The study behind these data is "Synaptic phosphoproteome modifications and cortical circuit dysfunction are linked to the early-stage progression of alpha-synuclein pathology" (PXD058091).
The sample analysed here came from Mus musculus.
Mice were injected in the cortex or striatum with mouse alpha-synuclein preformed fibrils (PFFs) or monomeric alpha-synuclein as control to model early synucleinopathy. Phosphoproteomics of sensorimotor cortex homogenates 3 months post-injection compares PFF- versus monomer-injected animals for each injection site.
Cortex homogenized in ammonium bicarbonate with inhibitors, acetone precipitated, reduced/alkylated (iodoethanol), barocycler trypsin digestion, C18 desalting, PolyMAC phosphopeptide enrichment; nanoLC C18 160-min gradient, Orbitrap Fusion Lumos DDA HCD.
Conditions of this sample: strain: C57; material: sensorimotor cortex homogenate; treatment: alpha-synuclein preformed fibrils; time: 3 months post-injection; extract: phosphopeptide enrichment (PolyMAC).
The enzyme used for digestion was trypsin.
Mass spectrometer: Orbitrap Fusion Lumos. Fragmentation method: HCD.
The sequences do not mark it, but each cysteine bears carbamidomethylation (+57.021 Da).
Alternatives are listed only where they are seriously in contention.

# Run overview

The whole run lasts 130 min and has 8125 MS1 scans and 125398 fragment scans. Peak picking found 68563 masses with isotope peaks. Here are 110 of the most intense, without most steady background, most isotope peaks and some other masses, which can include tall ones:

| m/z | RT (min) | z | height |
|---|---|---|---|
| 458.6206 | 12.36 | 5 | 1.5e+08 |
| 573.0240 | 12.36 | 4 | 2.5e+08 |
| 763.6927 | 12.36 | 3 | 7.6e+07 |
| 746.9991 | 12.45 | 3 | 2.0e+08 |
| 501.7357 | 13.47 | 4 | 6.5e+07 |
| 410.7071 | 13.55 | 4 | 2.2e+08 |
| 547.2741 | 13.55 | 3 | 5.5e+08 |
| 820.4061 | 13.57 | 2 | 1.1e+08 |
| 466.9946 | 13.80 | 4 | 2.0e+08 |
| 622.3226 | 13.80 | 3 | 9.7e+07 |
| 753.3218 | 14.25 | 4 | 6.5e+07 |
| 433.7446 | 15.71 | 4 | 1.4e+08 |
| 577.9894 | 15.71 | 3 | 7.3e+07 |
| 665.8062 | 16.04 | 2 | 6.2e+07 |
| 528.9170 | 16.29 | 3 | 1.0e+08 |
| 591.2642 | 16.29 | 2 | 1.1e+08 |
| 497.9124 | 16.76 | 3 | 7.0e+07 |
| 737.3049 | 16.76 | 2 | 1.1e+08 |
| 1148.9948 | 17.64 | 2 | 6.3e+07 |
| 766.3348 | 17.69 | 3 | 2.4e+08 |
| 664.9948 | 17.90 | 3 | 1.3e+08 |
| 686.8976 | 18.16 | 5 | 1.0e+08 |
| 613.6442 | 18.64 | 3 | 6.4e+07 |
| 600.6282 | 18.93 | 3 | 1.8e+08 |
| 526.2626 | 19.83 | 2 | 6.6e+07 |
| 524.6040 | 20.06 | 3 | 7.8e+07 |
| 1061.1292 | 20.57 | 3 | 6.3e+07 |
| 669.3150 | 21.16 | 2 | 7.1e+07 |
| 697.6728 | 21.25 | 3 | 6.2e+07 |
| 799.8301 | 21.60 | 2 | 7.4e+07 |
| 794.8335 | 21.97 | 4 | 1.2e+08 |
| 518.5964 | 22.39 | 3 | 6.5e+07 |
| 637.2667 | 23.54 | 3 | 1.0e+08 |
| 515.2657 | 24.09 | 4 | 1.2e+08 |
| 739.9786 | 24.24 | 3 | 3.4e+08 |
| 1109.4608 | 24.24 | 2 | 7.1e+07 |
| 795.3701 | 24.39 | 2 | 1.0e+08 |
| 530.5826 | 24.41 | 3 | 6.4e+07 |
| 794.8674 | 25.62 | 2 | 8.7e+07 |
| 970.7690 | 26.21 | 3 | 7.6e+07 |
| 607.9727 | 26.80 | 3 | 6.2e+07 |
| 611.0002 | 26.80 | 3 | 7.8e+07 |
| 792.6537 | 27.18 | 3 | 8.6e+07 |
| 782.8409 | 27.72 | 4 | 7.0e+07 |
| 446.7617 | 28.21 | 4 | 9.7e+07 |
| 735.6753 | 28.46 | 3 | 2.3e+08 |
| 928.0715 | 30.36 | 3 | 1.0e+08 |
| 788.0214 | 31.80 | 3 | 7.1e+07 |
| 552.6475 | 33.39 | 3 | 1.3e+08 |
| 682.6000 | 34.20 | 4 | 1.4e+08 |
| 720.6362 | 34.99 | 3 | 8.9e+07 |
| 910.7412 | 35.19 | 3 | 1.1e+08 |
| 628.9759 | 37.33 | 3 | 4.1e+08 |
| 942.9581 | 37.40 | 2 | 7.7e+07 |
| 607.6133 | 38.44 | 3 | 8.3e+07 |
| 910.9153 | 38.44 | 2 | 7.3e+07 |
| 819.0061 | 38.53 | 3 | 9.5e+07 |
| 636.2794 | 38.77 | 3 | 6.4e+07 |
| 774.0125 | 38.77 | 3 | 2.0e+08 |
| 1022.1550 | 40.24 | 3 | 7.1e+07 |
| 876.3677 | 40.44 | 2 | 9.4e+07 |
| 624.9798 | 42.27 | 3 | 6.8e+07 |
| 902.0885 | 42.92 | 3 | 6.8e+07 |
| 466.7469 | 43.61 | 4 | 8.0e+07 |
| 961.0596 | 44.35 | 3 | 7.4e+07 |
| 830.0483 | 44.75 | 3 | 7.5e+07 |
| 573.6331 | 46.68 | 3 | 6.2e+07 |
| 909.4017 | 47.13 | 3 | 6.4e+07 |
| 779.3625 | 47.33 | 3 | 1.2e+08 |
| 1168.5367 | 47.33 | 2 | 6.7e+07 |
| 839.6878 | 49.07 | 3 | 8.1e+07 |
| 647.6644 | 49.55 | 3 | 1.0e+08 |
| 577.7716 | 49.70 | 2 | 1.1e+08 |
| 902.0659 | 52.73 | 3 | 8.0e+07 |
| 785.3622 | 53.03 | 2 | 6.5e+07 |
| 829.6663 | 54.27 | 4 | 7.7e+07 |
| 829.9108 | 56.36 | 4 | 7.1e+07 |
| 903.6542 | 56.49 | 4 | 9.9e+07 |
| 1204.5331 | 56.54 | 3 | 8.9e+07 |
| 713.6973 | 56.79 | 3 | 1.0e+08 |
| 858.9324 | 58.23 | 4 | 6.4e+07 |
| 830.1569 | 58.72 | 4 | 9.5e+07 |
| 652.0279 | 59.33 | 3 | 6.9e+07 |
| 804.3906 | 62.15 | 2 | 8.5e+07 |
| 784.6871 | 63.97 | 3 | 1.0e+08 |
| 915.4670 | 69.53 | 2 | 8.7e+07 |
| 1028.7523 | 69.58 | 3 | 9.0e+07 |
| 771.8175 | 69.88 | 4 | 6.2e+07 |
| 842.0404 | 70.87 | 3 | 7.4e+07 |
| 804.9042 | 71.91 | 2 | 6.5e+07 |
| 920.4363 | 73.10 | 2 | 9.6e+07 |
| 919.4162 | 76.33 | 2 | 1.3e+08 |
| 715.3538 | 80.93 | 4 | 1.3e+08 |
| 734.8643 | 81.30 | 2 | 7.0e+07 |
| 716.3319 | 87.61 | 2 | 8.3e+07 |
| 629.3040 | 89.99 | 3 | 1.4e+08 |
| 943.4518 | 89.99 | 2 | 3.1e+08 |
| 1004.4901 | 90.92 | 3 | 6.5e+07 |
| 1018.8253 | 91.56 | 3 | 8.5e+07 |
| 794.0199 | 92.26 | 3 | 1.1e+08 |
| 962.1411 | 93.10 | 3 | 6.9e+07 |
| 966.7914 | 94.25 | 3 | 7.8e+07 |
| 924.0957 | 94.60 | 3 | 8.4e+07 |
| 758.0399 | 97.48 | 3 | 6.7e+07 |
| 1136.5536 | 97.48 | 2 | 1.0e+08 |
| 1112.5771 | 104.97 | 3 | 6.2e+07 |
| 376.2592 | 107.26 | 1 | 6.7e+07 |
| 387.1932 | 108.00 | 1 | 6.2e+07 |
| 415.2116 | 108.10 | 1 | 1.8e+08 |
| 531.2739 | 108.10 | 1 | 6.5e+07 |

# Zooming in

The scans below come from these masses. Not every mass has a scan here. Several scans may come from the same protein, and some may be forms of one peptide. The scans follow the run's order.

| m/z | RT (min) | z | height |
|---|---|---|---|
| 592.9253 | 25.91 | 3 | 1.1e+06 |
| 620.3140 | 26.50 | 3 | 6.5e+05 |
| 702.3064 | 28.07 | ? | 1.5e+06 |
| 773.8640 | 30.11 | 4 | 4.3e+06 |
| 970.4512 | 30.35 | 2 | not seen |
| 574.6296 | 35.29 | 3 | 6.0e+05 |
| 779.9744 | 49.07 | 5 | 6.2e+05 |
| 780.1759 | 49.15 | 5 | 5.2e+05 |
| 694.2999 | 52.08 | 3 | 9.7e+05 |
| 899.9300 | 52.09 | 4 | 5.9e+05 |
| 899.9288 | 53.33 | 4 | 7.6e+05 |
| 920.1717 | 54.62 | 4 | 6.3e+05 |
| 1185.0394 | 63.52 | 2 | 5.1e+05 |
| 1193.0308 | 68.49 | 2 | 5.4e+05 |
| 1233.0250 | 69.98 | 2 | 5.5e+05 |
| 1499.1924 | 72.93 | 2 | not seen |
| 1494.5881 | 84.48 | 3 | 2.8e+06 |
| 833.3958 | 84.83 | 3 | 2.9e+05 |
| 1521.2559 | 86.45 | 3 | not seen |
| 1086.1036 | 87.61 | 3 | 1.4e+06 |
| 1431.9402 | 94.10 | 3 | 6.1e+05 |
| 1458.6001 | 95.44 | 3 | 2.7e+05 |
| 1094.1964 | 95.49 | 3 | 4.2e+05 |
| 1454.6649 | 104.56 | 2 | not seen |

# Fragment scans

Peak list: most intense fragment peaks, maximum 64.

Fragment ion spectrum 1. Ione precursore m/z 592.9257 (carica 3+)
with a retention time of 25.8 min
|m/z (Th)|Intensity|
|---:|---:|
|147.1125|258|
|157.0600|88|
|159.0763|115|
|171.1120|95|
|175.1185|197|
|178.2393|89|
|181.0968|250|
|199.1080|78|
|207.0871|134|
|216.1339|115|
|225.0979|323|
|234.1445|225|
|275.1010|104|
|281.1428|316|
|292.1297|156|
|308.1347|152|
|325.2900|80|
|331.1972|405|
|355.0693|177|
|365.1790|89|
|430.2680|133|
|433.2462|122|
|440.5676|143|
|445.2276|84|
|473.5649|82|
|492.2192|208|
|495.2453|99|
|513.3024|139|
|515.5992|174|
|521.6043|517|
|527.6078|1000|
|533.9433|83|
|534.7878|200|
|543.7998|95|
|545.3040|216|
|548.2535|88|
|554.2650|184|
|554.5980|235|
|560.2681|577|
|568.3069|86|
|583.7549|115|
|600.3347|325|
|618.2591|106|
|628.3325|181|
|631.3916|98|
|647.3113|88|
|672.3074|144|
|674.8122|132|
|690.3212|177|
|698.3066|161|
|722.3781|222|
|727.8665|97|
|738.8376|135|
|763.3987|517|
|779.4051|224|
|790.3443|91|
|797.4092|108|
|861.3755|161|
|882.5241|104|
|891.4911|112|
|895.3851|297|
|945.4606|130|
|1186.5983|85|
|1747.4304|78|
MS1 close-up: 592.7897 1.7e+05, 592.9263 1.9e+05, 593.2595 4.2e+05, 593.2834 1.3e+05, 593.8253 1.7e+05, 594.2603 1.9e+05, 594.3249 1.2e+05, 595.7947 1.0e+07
Shortlist:
* HSTPS[Phospho]PTKYSLS[Phospho]PSK, probability 50%
* HST[Phospho]PSPTKYSLS[Phospho]PSK, probability 45%
The doubt is over which residue is modified.
What each peak is (first sequence):
  147.11 y1
  207.09 b2-H2O
  216.13 y2-H2O
  225.10 b2
  234.14 y2
  308.13 b3-H2O
  331.20 y3
  492.22 b5-H3PO4
  513.30 y5-H3PO4
  545.30 y10-H3PO4^2+
  560.27 prec-H3PO4^3+
  600.33 y6-H3PO4
  690.32 b7-H3PO4
  698.31 y6
  763.40 y7-H3PO4
  861.38 y7
  891.49 y8-H3PO4

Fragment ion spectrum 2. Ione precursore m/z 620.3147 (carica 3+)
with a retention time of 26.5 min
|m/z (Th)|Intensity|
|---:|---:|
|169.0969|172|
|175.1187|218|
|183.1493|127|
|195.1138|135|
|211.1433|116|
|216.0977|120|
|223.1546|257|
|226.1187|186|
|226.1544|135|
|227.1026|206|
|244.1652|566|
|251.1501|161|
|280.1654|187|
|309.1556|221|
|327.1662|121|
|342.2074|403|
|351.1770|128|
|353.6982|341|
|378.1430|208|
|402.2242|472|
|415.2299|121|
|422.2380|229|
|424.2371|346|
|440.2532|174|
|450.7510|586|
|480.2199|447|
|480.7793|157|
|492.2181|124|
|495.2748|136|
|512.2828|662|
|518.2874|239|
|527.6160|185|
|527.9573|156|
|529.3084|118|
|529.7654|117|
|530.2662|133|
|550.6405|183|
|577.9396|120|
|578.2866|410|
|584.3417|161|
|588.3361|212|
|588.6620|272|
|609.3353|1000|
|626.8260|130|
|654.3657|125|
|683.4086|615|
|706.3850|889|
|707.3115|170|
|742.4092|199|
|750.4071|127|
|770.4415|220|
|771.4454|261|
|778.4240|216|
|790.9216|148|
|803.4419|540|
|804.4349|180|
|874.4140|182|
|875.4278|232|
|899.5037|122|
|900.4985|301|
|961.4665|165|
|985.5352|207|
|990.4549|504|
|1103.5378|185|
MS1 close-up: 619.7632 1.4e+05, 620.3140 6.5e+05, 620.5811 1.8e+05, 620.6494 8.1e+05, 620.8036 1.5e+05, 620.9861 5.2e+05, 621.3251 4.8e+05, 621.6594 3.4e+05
Shortlist:
* VNHEPEPASGASPGATIPK, probability 90%
What each peak is:
  226.15 y2-H2O
  244.17 y2
  342.21 y7^2+
  351.18 b3
  480.22 b4
  683.41 y7
  770.44 y8
  985.54 y11

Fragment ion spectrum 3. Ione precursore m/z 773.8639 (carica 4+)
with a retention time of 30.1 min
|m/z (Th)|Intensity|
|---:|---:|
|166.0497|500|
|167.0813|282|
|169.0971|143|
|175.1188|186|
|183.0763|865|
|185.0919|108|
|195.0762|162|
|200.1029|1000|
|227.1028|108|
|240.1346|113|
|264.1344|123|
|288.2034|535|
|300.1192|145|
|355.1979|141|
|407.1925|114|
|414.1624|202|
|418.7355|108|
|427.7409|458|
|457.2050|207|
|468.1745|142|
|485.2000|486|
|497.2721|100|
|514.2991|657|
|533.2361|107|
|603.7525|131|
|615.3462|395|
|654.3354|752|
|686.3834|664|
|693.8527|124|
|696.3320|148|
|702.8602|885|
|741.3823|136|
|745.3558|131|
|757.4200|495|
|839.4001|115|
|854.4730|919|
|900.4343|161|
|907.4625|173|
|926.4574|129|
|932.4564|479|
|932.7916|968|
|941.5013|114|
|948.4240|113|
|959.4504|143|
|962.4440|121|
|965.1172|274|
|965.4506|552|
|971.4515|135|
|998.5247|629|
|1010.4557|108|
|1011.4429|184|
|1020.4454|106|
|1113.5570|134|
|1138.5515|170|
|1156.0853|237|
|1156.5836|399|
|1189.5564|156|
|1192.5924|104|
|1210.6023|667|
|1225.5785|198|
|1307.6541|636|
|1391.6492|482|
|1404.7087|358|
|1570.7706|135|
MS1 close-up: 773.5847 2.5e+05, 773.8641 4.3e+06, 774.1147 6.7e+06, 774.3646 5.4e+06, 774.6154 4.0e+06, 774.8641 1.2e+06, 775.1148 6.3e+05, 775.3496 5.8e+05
Shortlist:
* AQPSDNAPEKGNKS[Phospho]PSPPPDGSPAATPEIR, probability 50%
* AQPSDNAPEKGNKSPS[Phospho]PPPDGSPAATPEIR, probability 45%
The doubt is over which residue is modified.
What each peak is (first sequence):
  167.08 internal PS-H2O
  169.10 internal AP
  175.12 y1
  183.08 b2-NH3
  185.09 internal PS
  200.10 b2
  227.10 internal PE
  240.13 internal PAA
  288.20 y2
  300.12 internal PSD
  355.20 internal PEK
  407.19 internal PPPD
  414.16 internal PSDN
  418.74 y8-H2O^2+
  427.74 y8^2+
  485.20 internal PSDNA
  497.27 y4-NH3
  514.30 y4
  615.35 y5
  654.34 y13^2+
  686.38 y6
  693.85 y14-H2O^2+
  702.86 y14^2+
  757.42 y7
  854.47 y8
  941.50 y9
  965.12 y28^3+
  965.45 y28^3+ iso1
  998.52 y10
  1113.56 y11
  1156.09 y23-H3PO4^2+
  1156.58 y23-H3PO4^2+ iso1
  1192.59 y12-H2O
  1210.60 y12
  1307.65 y13
  1404.71 y14

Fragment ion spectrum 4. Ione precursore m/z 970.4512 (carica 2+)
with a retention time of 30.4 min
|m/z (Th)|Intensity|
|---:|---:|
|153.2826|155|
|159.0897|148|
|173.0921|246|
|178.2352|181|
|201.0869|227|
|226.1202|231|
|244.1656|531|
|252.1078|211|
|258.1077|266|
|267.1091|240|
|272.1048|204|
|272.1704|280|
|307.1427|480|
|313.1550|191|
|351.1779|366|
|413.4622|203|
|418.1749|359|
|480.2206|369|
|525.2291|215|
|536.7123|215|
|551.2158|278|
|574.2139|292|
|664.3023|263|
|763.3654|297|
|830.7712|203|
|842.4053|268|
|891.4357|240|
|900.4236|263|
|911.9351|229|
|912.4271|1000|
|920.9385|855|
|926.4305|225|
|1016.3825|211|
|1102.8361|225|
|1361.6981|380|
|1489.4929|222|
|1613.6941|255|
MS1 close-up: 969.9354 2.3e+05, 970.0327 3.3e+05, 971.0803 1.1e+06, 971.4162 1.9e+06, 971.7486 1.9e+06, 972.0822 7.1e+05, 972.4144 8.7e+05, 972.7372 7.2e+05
Shortlist:
* VNHEPEPASGASPGAT[Phospho]IPK picked at isotope +1, probability 30%
* VNHEPEPASGAS[Phospho]PGATIPK picked at isotope +1, probability 20%
* VNHEPEPAS[Phospho]GASPGATIPK picked at isotope +1, probability 5%
The doubt is over which residue is modified.
What each peak is (first sequence):
  244.17 y2
  351.18 b3
  480.22 b4
  763.37 y7
  1361.70 y15-H3PO4

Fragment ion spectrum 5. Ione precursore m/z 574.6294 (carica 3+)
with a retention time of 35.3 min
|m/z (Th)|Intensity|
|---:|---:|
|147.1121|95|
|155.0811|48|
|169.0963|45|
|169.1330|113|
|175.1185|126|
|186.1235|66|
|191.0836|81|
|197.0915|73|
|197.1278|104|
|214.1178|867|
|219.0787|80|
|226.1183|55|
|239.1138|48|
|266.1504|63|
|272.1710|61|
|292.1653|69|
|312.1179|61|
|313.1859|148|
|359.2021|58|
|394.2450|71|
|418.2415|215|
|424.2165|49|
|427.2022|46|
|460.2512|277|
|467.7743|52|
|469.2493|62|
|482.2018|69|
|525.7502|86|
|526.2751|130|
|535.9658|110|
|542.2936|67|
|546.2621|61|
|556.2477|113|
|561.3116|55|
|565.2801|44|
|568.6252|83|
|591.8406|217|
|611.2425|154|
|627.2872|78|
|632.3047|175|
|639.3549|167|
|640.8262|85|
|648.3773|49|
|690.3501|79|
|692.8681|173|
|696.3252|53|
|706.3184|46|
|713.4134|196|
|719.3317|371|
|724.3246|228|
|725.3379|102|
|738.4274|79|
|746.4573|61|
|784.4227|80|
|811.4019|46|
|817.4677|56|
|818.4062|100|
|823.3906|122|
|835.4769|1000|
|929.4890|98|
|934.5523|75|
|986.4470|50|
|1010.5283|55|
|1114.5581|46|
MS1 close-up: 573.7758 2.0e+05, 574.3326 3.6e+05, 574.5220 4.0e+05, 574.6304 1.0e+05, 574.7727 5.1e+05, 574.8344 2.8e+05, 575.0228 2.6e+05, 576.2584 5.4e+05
Shortlist:
* APATSGPGGTGPRGQASPR, probability 75%
What each peak is:
  169.10 b2
  175.12 y1
  272.17 y2
  359.20 y3
  568.63 prec-H2O^3+
  696.33 b9
Likely interfering peptide: VNVPVIGGHAGK, 2+, precursor 574.33. Ions: y1 147.11, b2 214.12, b3 313.19, y5 469.25, y6 526.28, y7 639.35, y8 738.43, y9 835.48

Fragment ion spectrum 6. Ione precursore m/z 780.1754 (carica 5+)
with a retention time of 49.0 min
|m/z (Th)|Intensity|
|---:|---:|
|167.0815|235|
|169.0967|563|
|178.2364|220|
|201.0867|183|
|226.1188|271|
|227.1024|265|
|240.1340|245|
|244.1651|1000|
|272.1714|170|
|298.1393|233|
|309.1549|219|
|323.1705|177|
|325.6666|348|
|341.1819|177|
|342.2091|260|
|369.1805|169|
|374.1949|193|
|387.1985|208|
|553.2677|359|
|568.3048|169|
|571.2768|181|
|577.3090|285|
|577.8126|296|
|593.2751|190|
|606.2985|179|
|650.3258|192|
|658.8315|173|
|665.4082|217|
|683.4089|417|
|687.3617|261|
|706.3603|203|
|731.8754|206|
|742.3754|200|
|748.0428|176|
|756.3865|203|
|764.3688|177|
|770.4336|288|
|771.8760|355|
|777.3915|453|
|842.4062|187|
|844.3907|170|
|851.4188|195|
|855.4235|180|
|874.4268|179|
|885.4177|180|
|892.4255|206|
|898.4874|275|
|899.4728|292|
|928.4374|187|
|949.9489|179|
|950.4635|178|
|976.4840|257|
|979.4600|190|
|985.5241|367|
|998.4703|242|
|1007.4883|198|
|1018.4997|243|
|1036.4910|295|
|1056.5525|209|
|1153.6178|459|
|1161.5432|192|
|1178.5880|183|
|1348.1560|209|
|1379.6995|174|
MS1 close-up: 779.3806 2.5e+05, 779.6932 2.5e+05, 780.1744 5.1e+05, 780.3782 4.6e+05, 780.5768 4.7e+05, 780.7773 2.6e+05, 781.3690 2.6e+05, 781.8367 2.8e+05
Shortlist:
* GNKSPSPPPDGS[Phospho]PAATPEIRVN[Deamidated]HEPEPASGASPGATIPK picked at isotope +1, probability 60%
* GNKSPSPPPDGS[Phospho]PAATPEIRVNHEPEPASGASPGATIPK picked at isotope +2, probability 15%
* GNKSPS[Phospho]PPPDGSPAATPEIRVNHEPEPASGASPGATIPK picked at isotope +2, probability 5%
What each peak is (first sequence):
  226.12 internal PGA
  240.13 internal PAA
  244.17 y2
  272.17 a3
  298.14 internal EPA
  325.67 b7-H2O^2+
  341.18 internal PAAT
  342.21 y7^2+
  369.18 b4-H2O
  374.19 b8-H2O^2+
  387.20 b4
  553.27 b6-H2O
  568.30 y13-H2O^2+
  571.28 b6
  577.31 y13^2+
  577.81 y13^2+ iso1
  650.33 b7-H2O
  665.41 y7-H2O
  683.41 y7
  770.43 y8
  898.49 y10
  985.52 y11
  1056.55 y12
  1153.62 y13
  1348.16 y27^2+
  1379.70 y15

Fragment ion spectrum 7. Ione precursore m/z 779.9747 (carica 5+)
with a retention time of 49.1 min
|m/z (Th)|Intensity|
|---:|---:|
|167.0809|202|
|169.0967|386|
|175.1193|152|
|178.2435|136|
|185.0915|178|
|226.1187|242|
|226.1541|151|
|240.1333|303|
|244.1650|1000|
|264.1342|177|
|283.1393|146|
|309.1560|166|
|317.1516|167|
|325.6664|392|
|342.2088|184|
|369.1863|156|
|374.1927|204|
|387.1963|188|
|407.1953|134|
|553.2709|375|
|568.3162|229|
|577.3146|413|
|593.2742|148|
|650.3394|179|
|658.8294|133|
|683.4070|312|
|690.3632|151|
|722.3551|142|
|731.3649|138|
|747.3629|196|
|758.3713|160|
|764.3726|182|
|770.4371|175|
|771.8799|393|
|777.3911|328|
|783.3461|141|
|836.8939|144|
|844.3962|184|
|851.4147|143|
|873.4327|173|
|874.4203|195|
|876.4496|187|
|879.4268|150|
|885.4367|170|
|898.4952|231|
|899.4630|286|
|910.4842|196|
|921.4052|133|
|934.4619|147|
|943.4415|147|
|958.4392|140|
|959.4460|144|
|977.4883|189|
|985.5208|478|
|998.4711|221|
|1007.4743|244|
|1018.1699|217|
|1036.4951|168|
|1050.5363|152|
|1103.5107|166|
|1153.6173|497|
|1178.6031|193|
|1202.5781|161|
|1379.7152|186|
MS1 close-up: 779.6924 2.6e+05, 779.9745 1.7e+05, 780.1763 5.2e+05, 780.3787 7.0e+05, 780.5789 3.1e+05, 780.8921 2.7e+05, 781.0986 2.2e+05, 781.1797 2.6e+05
Relative to scan 2, the neutral mass is about 2036.91 Da heavier. Recurring here: that scan's y2, y7, y7^2+, y8 and y11.
Shortlist:
* GNKSPS[Phospho]PPPDGSPAATPEIRVN[Deamidated]HEPEPASGASPGATIPK, probability 65%
* GNKSPS[Phospho]PPPDGSPAATPEIRVNHEPEPASGASPGATIPK picked at isotope +1, probability 20%
A deamidated peptide is hard to tell from a heavier isotope of the unmodified one.
What each peak is (first sequence):
  167.08 internal SP-H2O
  169.10 internal PA
  185.09 internal SP
  226.12 internal PGA
  226.15 y2-H2O
  240.13 internal PAA
  244.17 y2
  283.14 b3-NH3
  325.67 b7-H3PO4^2+
  342.21 y7^2+
  369.19 b4-H2O
  374.19 b8-H3PO4^2+
  387.20 b4
  553.27 b6-H3PO4
  568.32 y13-H2O^2+
  577.31 y13^2+
  683.41 y7
  690.36 y15^2+
  722.36 b16-H3PO4^2+
  770.44 y8
  898.50 y10
  959.45 b10-H3PO4
  985.52 y11
  1103.51 b12-H3PO4
  1153.62 y13
  1379.72 y15

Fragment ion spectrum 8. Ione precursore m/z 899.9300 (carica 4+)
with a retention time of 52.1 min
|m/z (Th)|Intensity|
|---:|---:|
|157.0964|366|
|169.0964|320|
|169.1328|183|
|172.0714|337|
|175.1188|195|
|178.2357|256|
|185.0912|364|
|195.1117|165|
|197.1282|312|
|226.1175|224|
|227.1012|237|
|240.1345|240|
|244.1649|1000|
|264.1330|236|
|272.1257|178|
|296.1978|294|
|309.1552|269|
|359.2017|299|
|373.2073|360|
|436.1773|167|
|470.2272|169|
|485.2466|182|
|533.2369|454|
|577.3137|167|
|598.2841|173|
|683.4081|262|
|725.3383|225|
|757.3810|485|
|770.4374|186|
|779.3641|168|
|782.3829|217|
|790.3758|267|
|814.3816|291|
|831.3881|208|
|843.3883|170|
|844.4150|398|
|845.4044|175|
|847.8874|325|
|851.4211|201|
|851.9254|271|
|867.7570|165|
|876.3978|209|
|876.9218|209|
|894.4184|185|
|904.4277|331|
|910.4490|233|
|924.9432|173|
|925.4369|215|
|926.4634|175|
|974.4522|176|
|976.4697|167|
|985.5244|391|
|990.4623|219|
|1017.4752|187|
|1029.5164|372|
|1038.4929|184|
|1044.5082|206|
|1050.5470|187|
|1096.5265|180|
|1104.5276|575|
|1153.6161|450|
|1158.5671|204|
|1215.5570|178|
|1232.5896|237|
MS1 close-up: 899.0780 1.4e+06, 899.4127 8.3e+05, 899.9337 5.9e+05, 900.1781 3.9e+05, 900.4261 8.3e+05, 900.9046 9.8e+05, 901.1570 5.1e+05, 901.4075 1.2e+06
Shortlist:
* SPSPPPDGS[Phospho]PAATPEIRVNHEPEPASGASPGATIPK picked at isotope +1, probability 25%
* SPSPPPDGSPAAT[Phospho]PEIRVNHEPEPASGASPGATIPK picked at isotope +1, probability 15%
* SPSPPPDGSPAAT[Phospho]PEIRVN[Deamidated]HEPEPASGASPGATIPK, probability 10%
What each peak is (first sequence):
  157.10 a2
  185.09 b2
  226.12 internal PGA
  240.13 internal PAA
  244.16 y2
  272.13 b3
  577.31 y13^2+
  683.41 y7
  770.44 y8
  985.52 y11
  1153.62 y13

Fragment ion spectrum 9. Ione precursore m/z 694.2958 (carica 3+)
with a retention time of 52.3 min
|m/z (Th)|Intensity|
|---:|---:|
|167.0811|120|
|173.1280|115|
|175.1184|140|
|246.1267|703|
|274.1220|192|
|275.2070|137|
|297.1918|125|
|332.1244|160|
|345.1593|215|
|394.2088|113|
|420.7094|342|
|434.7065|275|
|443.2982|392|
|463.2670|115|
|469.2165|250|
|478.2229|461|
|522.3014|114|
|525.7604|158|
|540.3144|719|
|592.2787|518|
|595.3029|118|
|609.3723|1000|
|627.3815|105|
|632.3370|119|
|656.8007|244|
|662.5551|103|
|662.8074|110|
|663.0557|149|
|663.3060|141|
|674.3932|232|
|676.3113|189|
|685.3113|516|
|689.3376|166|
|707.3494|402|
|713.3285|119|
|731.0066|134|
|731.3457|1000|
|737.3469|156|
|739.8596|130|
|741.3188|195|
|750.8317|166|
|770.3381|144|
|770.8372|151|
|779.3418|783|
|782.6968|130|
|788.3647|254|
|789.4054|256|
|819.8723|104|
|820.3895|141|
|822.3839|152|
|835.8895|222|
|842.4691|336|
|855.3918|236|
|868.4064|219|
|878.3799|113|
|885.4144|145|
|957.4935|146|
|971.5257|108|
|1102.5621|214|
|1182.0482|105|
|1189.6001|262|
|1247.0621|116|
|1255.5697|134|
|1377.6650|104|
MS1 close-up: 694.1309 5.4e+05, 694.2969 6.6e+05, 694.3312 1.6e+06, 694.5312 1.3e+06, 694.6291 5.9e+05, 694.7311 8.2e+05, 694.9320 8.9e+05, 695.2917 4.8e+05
Shortlist:
* CLACTGMSMS[Phospho]LDGQSVKR, probability 95%
What each peak is:
  175.12 y1
  246.13 a2
  274.12 b2
  345.16 b3
  595.30 y11-H3PO4^2+
  674.39 y6
  689.34 y13-H3PO4^2+
  739.86 y14-H3PO4^2+
  819.87 y15-H3PO4^2+
  855.39 y16-H3PO4^2+
  971.53 y9-H3PO4
  1102.56 y10-H3PO4
  1189.60 y11-H3PO4
  1377.67 y13-H3PO4

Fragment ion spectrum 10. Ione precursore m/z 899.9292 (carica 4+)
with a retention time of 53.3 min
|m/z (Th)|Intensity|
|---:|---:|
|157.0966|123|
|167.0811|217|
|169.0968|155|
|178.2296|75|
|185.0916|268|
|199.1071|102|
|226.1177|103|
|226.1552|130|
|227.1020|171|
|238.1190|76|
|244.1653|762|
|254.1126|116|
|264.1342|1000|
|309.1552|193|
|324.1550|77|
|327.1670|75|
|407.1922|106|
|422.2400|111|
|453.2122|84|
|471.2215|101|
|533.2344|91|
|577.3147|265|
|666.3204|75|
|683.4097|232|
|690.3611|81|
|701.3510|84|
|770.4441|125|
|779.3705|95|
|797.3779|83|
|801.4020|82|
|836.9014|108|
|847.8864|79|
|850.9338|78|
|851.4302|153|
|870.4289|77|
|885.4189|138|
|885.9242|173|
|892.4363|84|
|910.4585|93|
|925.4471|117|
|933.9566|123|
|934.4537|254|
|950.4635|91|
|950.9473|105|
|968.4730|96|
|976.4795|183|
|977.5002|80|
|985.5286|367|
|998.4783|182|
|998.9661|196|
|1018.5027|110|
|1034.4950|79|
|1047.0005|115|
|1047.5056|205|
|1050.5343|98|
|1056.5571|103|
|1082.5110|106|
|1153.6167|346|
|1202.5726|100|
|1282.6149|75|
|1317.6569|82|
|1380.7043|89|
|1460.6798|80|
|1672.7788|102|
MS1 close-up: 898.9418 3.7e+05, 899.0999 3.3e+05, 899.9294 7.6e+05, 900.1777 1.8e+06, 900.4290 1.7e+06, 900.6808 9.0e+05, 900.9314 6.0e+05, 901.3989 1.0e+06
Shortlist:
* SPSPPPDGS[Phospho]PAATPEIRVN[Deamidated]HEPEPASGASPGATIPK, probability 20%
* SPSPPPDGS[Phospho]PAATPEIRVNHEPEPASGASPGATIPK picked at isotope +1, probability 15%
* SPSPPPDGSPAAT[Phospho]PEIRVNHEPEPASGASPGATIPK picked at isotope +1, probability 10%
* SPS[Phospho]PPPDGSPAATPEIRVNHEPEPASGASPGATIPK picked at isotope +1, probability 10%
What each peak is (first sequence):
  157.10 a2
  167.08 b2-H2O
  185.09 b2
  226.12 internal PGA
  226.16 y2-H2O
  244.17 y2
  254.11 b3-H2O
  324.16 internal PEP
  327.17 internal PGAT
  407.19 internal PPPD
  471.22 internal PASGAS
  577.31 y13^2+
  683.41 y7
  690.36 y15^2+
  770.44 y8
  985.53 y11
  1056.56 y12
  1153.62 y13

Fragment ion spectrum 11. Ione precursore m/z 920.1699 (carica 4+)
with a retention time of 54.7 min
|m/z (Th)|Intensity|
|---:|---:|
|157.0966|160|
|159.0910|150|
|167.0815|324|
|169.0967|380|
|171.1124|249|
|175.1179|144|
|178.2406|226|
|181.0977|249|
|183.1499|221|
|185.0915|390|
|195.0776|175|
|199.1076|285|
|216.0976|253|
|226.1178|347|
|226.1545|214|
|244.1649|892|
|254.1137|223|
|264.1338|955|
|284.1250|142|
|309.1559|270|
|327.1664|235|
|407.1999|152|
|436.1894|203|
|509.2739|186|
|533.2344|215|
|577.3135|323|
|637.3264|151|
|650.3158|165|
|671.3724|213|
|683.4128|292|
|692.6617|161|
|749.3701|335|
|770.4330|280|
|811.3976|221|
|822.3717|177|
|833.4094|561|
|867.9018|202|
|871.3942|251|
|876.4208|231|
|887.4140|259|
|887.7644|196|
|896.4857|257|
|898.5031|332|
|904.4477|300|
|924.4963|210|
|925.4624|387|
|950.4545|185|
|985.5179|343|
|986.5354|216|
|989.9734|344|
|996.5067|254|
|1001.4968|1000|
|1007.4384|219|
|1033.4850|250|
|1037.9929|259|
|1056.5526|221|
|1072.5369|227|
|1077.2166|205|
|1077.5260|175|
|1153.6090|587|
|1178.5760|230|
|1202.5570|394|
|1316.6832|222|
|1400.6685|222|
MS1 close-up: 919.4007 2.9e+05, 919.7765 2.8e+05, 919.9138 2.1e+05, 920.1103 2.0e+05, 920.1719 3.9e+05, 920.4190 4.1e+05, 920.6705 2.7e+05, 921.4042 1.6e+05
Shortlist:
* SPSPPPDGS[Phospho]PAAT[Phospho]PEIRVN[Deamidated]HEPEPASGASPGATIPK picked at isotope +1, probability 25%
* SPSPPPDGS[Phospho]PAAT[Phospho]PEIRVNHEPEPASGASPGATIPK picked at isotope +2, probability 10%
* SPS[Phospho]PPPDGS[Phospho]PAATPEIRVNHEPEPASGASPGATIPK picked at isotope +2, probability 5%
* SPS[Phospho]PPPDGSPAAT[Phospho]PEIRVNHEPEPASGASPGATIPK picked at isotope +2, probability 5%
What each peak is (first sequence):
  157.10 a2
  167.08 b2-H2O
  185.09 b2
  216.10 internal ASG
  226.12 internal PGA
  226.15 y2-H2O
  244.16 y2
  254.11 b3-H2O
  327.17 internal PGAT
  577.31 y13^2+
  683.41 y7
  770.43 y8
  898.50 y10
  985.52 y11
  1007.44 b19-H2O^2+
  1056.55 y12
  1153.61 y13

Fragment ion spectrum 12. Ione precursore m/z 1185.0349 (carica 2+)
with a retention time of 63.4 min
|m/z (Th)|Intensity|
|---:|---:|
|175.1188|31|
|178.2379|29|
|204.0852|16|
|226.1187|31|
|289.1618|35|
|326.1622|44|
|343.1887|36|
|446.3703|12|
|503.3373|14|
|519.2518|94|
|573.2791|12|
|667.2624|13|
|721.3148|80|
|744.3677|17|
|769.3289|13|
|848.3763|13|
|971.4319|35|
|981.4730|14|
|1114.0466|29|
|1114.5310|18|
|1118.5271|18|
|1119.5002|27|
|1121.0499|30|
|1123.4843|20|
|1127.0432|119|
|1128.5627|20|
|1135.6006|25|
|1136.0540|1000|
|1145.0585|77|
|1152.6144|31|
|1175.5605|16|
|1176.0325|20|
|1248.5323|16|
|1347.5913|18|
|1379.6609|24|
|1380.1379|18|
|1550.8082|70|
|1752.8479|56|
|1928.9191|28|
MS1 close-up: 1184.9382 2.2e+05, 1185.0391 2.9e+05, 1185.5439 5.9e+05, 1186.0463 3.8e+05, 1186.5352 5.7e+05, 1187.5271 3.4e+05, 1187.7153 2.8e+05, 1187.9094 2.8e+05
Shortlist:
* WRPSIGVQVETIS[Phospho]DSDTENR, probability 50%
* WRPSIGVQVET[Phospho]ISDSDTENR, probability 35%
The doubt is over which residue is modified.
What each peak is (first sequence):
  175.12 y1
  289.16 y2
  326.16 b2-NH3
  343.19 b2
  519.25 y4
  721.31 y6
  1119.50 y10-H3PO4
  1136.05 prec-H3PO4^2+
  1152.61 b10
  1176.03 prec-H2O^2+
  1248.53 y11-H3PO4
  1347.59 y12-H3PO4
  1550.81 b14-H3PO4
  1752.85 b16-H3PO4
  1928.92 y18-H3PO4

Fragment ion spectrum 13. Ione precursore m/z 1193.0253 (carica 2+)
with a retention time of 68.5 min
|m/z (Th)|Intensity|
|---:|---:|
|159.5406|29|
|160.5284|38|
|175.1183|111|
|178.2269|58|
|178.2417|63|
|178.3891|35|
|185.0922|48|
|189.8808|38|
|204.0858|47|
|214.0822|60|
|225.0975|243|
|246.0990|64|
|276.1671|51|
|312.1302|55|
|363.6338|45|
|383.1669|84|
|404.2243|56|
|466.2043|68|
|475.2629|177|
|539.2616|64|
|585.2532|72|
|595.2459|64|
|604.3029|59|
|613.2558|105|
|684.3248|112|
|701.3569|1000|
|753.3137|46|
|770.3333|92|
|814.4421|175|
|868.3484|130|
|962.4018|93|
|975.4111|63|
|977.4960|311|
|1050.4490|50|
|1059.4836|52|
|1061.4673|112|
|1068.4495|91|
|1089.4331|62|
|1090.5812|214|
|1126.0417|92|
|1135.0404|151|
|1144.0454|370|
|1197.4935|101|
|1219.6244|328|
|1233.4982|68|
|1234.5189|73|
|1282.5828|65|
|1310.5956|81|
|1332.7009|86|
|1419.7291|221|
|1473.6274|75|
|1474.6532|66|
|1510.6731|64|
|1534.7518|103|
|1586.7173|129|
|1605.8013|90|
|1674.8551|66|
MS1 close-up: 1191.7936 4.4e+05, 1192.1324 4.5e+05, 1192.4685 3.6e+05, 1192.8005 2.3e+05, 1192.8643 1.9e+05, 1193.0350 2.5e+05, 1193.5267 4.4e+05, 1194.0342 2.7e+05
Shortlist:
* HSSATES[Phospho]ADSIEIYIPEAQTR, probability 85%
* HSSAT[Phospho]ESADSIEIYIPEAQTR, probability 5%
The doubt is over which residue is modified.
What each peak is (first sequence):
  175.12 y1
  225.10 b2
  276.17 y2
  312.13 b3
  383.17 b4
  404.22 y3
  466.20 b5-H2O
  475.26 y4
  595.25 b6-H2O
  604.30 y5
  613.26 b6
  684.32 y6-NH3
  701.36 y6
  753.31 b8-H3PO4
  814.44 y7
  868.35 b9-H3PO4
  977.50 y8
  1068.45 b11-H3PO4
  1090.58 y9
  1144.05 prec-H3PO4^2+
  1197.49 b12-H3PO4
  1219.62 y10
  1310.60 b13-H3PO4
  1332.70 y11
  1419.73 y12
  1473.63 b14-H3PO4
  1534.75 y13
  1586.72 b15-H3PO4
  1605.80 y14
  1674.86 y15-H3PO4

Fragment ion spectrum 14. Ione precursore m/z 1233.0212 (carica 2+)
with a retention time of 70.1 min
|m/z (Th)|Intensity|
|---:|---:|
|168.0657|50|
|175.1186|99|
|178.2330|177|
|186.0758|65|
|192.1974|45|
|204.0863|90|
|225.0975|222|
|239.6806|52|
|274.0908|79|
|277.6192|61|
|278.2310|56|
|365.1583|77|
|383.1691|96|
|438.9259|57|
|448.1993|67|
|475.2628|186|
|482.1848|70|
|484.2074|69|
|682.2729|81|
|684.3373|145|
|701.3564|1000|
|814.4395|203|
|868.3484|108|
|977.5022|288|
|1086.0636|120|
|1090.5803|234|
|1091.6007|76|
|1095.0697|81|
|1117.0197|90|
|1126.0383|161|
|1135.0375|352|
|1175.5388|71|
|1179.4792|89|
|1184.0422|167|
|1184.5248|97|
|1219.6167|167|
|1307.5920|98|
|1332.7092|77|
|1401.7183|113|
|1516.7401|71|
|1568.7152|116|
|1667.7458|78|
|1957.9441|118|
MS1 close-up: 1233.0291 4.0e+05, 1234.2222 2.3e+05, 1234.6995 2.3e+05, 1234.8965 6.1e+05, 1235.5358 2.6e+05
Compared with scan 13, the neutral mass is about 79.99 Da heavier. The peaks in common include that scan's y1, y4, y6, y7, y8, y9, y10 and y11.
Shortlist:
* HSSATES[Phospho]ADS[Phospho]IEIYIPEAQTR, probability 90%
* HSSAT[Phospho]ESADS[Phospho]IEIYIPEAQTR, probability 5%
The doubt is over which residue is modified.
What each peak is (first sequence):
  175.12 y1
  225.10 b2
  365.16 b4-H2O
  383.17 b4
  475.26 y4
  484.21 b5
  682.27 b7-H3PO4
  684.34 y6-NH3
  701.36 y6
  814.44 y7
  868.35 b9-H3PO4
  977.50 y8
  1090.58 y9
  1219.62 y10
  1332.71 y11
  1401.72 y12-H3PO4
  1667.75 y14-H2O

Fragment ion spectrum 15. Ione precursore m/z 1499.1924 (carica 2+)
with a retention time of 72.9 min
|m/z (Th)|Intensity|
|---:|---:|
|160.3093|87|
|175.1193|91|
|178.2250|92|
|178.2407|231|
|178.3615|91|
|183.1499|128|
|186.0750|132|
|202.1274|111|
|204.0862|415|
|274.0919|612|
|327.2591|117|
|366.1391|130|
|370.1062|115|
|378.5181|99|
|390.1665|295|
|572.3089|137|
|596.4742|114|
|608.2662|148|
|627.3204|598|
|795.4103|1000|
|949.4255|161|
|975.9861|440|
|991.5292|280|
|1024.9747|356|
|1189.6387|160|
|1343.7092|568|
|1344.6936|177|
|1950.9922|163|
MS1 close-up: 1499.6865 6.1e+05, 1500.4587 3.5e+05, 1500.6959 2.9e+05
Shortlist:
* EGYPLPYEPPATDGS[Phospho]PGPTPVPAPGPGSGR, probability 50%
* EGYPLPYEPPAT[Phospho]DGSPGPTPVPAPGPGSGR, probability 10%
The doubt is over which residue is modified.
What each peak is (first sequence):
  175.12 y1
  390.17 internal PYE
  627.32 y7
  795.41 y9
  949.43 b8
  975.99 y22-H3PO4^2+
  991.53 y11
  1024.97 y22^2+
  1189.64 y13
  1343.71 y15
  1950.99 y22-H3PO4

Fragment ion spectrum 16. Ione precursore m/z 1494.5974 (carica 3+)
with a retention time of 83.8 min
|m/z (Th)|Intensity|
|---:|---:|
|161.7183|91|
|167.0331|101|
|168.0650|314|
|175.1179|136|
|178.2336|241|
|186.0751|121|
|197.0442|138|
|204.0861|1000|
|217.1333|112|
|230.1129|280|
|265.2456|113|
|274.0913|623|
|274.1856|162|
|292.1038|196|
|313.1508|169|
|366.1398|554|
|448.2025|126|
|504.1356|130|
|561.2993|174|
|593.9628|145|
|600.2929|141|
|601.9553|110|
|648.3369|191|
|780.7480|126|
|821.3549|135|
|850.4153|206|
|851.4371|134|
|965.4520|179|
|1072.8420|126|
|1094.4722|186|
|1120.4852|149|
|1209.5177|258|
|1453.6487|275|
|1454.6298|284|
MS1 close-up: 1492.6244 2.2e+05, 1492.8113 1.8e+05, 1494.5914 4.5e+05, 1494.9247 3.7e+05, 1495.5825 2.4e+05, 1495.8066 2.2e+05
Shortlist:
* TQTYPTDWSDDESNNPFSSTDANGDS[Phospho]NPFDEDTTSGTEVR picked at isotope +2, probability 10%
* TQT[Phospho]YPTDWSDDESNNPFSSTDANGDSNPFDEDTTSGTEVR picked at isotope +2, probability 10%
* TQTYPTDWS[Phospho]DDESNNPFSSTDANGDSNPFDEDTTSGTEVR picked at isotope +2, probability 5%
* TQTYPT[Phospho]DWSDDESNNPFSSTDANGDSNPFDEDTTSGTEVR picked at isotope +2, probability 5%
The doubt is over which residue is modified.
What each peak is (first sequence):
  175.12 y1
  230.11 b2
  274.19 y2
  313.15 b3-H2O
  561.30 y5
  648.34 y6
  850.42 y8
  965.45 y9
  1209.52 y11
  1453.65 y13

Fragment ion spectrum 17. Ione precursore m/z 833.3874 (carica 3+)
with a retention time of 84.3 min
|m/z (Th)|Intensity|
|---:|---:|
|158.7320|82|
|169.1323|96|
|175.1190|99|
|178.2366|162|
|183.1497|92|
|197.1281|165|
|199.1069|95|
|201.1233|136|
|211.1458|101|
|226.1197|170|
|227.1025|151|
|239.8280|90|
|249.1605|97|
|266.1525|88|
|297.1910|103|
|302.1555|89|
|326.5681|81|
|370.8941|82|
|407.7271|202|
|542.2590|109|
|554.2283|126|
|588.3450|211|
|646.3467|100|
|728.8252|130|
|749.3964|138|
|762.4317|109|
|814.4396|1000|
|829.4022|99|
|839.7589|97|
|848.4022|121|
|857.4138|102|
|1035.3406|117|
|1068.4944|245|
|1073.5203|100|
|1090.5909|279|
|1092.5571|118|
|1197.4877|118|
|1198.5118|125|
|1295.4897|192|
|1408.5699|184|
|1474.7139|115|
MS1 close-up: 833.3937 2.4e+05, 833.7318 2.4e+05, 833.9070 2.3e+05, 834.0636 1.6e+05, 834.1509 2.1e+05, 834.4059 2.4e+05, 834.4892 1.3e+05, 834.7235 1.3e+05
Shortlist:
* HS[Phospho]SATESADSIEIYIPEAQTRL, probability 15%
* HSSATES[Phospho]ADSIEIYIPEAQTRL, probability 15%
* HSS[Phospho]ATESADSIEIYIPEAQTRL, probability 10%
* HSSAT[Phospho]ESADSIEIYIPEAQTRL, probability 10%
The doubt is over which residue is modified.
What each peak is (first sequence):
  407.73 y7^2+
  588.35 y5
  814.44 y7
  1035.34 b10-H2O
  1090.59 y9
  1197.49 b12-H3PO4
  1295.49 b12
  1408.57 b13

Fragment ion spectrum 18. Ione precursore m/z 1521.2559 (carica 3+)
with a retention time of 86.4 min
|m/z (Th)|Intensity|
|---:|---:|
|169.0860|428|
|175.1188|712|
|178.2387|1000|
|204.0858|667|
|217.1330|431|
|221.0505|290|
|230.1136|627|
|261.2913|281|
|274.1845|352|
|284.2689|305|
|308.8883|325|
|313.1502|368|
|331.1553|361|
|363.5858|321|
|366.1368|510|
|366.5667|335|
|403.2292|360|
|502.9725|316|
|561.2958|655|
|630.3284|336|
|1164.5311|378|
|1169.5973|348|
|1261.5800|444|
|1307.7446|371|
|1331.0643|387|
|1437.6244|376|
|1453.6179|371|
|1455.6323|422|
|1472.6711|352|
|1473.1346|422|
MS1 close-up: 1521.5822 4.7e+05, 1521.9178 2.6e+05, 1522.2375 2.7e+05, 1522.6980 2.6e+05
Shortlist: no confident match

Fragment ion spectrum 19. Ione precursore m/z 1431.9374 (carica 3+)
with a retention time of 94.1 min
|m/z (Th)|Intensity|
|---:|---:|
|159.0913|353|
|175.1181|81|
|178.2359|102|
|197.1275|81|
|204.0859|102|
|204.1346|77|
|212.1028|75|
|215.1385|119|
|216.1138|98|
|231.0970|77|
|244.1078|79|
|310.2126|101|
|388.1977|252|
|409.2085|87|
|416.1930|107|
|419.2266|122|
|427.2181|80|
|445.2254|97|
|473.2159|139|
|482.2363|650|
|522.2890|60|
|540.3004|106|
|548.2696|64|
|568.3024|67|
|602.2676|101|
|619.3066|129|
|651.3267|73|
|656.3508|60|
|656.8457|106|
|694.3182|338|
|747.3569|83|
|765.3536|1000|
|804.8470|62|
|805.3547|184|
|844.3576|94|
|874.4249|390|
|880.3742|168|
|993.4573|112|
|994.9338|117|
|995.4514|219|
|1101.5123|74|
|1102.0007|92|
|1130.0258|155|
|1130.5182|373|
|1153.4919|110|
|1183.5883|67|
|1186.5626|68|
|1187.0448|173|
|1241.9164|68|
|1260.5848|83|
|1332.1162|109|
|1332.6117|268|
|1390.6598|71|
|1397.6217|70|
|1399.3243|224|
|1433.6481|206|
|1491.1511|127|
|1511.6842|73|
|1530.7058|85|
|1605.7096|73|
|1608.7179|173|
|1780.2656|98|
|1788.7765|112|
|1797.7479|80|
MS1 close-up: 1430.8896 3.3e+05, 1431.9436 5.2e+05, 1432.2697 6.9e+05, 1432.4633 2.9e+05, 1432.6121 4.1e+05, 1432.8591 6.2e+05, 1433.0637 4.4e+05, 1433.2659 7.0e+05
Shortlist:
* ATGWWS[Phospho]SDDNLDSDSGFLGGRPPGEPGGPFCLDAPDGSYR picked at isotope +1, probability 30%
* ATGWWSS[Phospho]DDNLDSDSGFLGGRPPGEPGGPFCLDAPDGSYR picked at isotope +1, probability 30%
* ATGWWSSDDNLDS[Phospho]DSGFLGGRPPGEPGGPFCLDAPDGSYR picked at isotope +1, probability 20%
* ATGWWSS[Phospho]DDN[Deamidated]LDSDSGFLGGRPPGEPGGPFCLDAPDGSYR, probability 5%
What each peak is (first sequence):
  159.09 imm. W
  175.12 y1
  212.10 b3-H2O
  216.11 internal GW-CO
  244.11 internal GW
  388.20 a4
  416.19 b4
  482.24 y4
  602.27 b5
  694.32 y6
  747.36 y7-H2O
  765.35 y7
  804.85 y15^2+
  805.35 y15^2+ iso1
  880.37 y8
  993.46 y9
  994.93 y19^2+
  1101.51 y21^2+
  1130.03 y22^2+
  1130.52 y22^2+ iso1
  1153.49 y10
  1186.56 y23^2+
  1332.12 y26^2+
  1332.61 y26^2+ iso1
  1397.62 y12
  1511.68 y14
  1608.72 y15

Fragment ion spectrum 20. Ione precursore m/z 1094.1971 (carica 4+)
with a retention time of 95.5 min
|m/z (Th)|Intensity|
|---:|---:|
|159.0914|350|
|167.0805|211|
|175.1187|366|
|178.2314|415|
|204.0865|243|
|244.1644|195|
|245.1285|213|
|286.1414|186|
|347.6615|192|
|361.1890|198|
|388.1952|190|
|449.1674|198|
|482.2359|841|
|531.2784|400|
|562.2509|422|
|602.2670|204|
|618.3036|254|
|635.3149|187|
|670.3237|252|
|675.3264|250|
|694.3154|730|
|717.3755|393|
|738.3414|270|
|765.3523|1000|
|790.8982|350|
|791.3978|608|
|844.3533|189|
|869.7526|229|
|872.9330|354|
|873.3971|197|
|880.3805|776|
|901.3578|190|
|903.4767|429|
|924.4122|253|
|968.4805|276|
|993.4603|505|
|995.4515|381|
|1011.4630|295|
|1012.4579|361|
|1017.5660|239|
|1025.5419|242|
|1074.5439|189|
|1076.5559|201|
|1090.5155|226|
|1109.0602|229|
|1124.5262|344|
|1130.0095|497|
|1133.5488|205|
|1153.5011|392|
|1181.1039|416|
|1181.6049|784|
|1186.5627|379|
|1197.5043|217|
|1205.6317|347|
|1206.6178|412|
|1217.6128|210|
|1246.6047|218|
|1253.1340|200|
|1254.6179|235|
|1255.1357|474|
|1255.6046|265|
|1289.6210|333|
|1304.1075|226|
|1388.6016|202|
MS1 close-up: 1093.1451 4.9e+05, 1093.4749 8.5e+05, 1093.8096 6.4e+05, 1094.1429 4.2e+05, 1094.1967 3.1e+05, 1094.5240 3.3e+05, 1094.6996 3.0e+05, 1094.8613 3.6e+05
Shortlist:
* ATGWWSS[Phospho]DDNLDS[Phospho]DSGFLGGRPPGEPGGPFCLDAPDGSYR picked at isotope +1, probability 15%
* ATGWWSS[Phospho]DDNLDSDS[Phospho]GFLGGRPPGEPGGPFCLDAPDGSYR picked at isotope +1, probability 15%
* ATGWWS[Phospho]SDDNLDS[Phospho]DSGFLGGRPPGEPGGPFCLDAPDGSYR picked at isotope +1, probability 15%
* ATGWWS[Phospho]SDDNLDSDS[Phospho]GFLGGRPPGEPGGPFCLDAPDGSYR picked at isotope +1, probability 15%
The doubt is over which residue is modified.
What each peak is (first sequence):
  159.09 imm. W
  175.12 y1
  347.66 y6^2+
  482.24 y4
  602.27 b5
  694.32 y6
  765.35 y7
  880.38 y8
  993.46 y9
  1130.01 y22^2+
  1153.50 y10
  1186.56 y23^2+

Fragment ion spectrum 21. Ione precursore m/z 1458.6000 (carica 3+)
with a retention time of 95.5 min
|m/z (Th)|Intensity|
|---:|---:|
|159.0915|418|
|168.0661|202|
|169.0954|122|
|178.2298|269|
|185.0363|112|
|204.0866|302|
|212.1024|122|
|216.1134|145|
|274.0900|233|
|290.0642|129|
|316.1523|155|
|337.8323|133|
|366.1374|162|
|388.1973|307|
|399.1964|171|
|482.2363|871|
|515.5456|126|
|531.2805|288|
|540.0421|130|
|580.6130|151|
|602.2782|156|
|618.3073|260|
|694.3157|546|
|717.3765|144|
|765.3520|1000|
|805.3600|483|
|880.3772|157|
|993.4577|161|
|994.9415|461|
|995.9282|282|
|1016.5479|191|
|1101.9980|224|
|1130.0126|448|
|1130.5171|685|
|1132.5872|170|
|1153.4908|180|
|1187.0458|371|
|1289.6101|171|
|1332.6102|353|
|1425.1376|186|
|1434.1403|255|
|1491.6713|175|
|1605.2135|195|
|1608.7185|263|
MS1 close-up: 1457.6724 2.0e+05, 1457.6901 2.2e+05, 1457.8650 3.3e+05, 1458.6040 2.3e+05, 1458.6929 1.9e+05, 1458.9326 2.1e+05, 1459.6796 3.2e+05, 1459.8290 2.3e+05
Shortlist:
* ATGWWS[Phospho]SDDNLDS[Phospho]DSGFLGGRPPGEPGGPFCLDAPDGSYR picked at isotope +1, probability 20%
* ATGWWS[Phospho]SDDNLDSDS[Phospho]GFLGGRPPGEPGGPFCLDAPDGSYR picked at isotope +1, probability 15%
* ATGWWSS[Phospho]DDNLDS[Phospho]DSGFLGGRPPGEPGGPFCLDAPDGSYR picked at isotope +1, probability 15%
* ATGWWSS[Phospho]DDNLDSDS[Phospho]GFLGGRPPGEPGGPFCLDAPDGSYR picked at isotope +1, probability 15%
The doubt is over which residue is modified.
What each peak is (first sequence):
  159.09 imm. W
  212.10 b3-H2O
  482.24 y4
  602.28 b5
  694.32 y6
  765.35 y7
  880.38 y8
  993.46 y9
  994.94 y19^2+
  1130.01 y22^2+
  1130.52 y22^2+ iso1
  1153.49 y10
  1608.72 y15

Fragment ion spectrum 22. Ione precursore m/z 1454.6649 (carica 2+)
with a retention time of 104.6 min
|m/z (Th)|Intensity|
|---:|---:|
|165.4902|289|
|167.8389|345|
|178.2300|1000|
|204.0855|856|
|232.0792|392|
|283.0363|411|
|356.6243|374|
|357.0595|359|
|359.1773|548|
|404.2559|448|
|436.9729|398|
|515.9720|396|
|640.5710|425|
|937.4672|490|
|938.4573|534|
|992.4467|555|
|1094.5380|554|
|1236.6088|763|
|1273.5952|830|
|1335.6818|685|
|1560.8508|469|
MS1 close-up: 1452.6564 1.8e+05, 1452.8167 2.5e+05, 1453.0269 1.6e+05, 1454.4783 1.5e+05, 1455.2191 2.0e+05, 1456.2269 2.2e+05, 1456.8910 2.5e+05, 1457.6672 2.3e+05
Shortlist: unidentified

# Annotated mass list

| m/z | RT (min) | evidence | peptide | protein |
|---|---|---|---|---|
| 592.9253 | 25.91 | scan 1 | HSTPS[Phospho]PTKYSLS[Phospho]PSK (site uncertain) | Ranbp2 |
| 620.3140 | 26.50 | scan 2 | VNHEPEPASGASPGATIPK | Bin1 |
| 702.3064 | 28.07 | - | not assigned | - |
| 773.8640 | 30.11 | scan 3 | AQPSDNAPEKGNKS[Phospho]PSPPPDGSPAATPEIR (site uncertain) | Bin1 |
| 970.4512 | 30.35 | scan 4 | VNHEPEPASGASPGAT[Phospho]IPK picked at isotope +1 (only a guess) | Bin1, if the peptide is right |
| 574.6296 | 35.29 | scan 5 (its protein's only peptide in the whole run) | APATSGPGGTGPRGQASPR (uncertain) | Rnf8, if the peptide is right (rests on one peptide) |
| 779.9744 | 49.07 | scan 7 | GNKSPS[Phospho]PPPDGSPAATPEIRVN[Deamidated]HEPEPASGASPGATIPK (uncertain) | Bin1 |
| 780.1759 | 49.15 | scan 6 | GNKSPSPPPDGS[Phospho]PAATPEIRVN[Deamidated]HEPEPASGASPGATIPK picked at isotope +1 (modification uncertain) | Bin1 |
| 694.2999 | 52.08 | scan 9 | CLACTGMSMS[Phospho]LDGQSVKR | Dlgap3 |
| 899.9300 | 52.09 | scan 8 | SPSPPPDGS[Phospho]PAATPEIRVNHEPEPASGASPGATIPK picked at isotope +1 (only a guess) | Bin1, if the peptide is right |
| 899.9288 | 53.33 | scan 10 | SPSPPPDGS[Phospho]PAATPEIRVN[Deamidated]HEPEPASGASPGATIPK (only a guess) | Bin1, if the peptide is right |
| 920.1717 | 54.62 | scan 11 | SPSPPPDGS[Phospho]PAAT[Phospho]PEIRVN[Deamidated]HEPEPASGASPGATIPK picked at isotope +1 (only a guess) | Bin1, if the peptide is right |
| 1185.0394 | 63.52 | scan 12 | WRPSIGVQVETIS[Phospho]DSDTENR (site uncertain) | Dlgap3 |
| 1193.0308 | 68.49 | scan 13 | HSSATES[Phospho]ADSIEIYIPEAQTR (site uncertain) | Dlgap3 |
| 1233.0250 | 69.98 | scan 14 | HSSATES[Phospho]ADS[Phospho]IEIYIPEAQTR (site uncertain) | Dlgap3 |
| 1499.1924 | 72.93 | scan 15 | EGYPLPYEPPATDGS[Phospho]PGPTPVPAPGPGSGR (uncertain) | Dlgap3, if the peptide is right |
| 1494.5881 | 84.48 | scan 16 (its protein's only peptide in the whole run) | TQTYPTDWSDDESNNPFSSTDANGDS[Phospho]NPFDEDTTSGTEVR picked at isotope +2 (only a guess) | Pacsin2, if the peptide is right (rests on one peptide) |
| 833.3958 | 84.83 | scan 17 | HS[Phospho]SATESADSIEIYIPEAQTRL (only a guess) | Dlgap3, if the peptide is right |
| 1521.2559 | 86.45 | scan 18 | not assigned | - |
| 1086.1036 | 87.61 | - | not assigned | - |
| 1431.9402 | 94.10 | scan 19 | ATGWWS[Phospho]SDDNLDSDSGFLGGRPPGEPGGPFCLDAPDGSYR picked at isotope +1 (modification uncertain) | Dlgap3 |
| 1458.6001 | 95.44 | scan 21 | ATGWWS[Phospho]SDDNLDS[Phospho]DSGFLGGRPPGEPGGPFCLDAPDGSYR picked at isotope +1 (only a guess) | Dlgap3, if the peptide is right |
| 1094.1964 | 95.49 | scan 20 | ATGWWSS[Phospho]DDNLDS[Phospho]DSGFLGGRPPGEPGGPFCLDAPDGSYR picked at isotope +1 (only a guess) | Dlgap3, if the peptide is right |
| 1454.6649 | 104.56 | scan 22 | not assigned | - |

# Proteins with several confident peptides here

- Scans 2, 3, 6 and 7: 3 peptides of Myc box-dependent-interacting protein 1 (Bin1, O08539). These scans cover residues 283-331 of its 588 residues. Scans 4, 8, 10 and 11 may belong here too.
- Scans 9, 12, 13, 14 and 19: 4 peptides of Disks large-associated protein 3 (Dlgap3, Q6PFD5). These scans cover residues 256-295, 310-327, 629-648 and 956-976 of its 977 residues. Scans 15, 17, 20 and 21 may belong here too.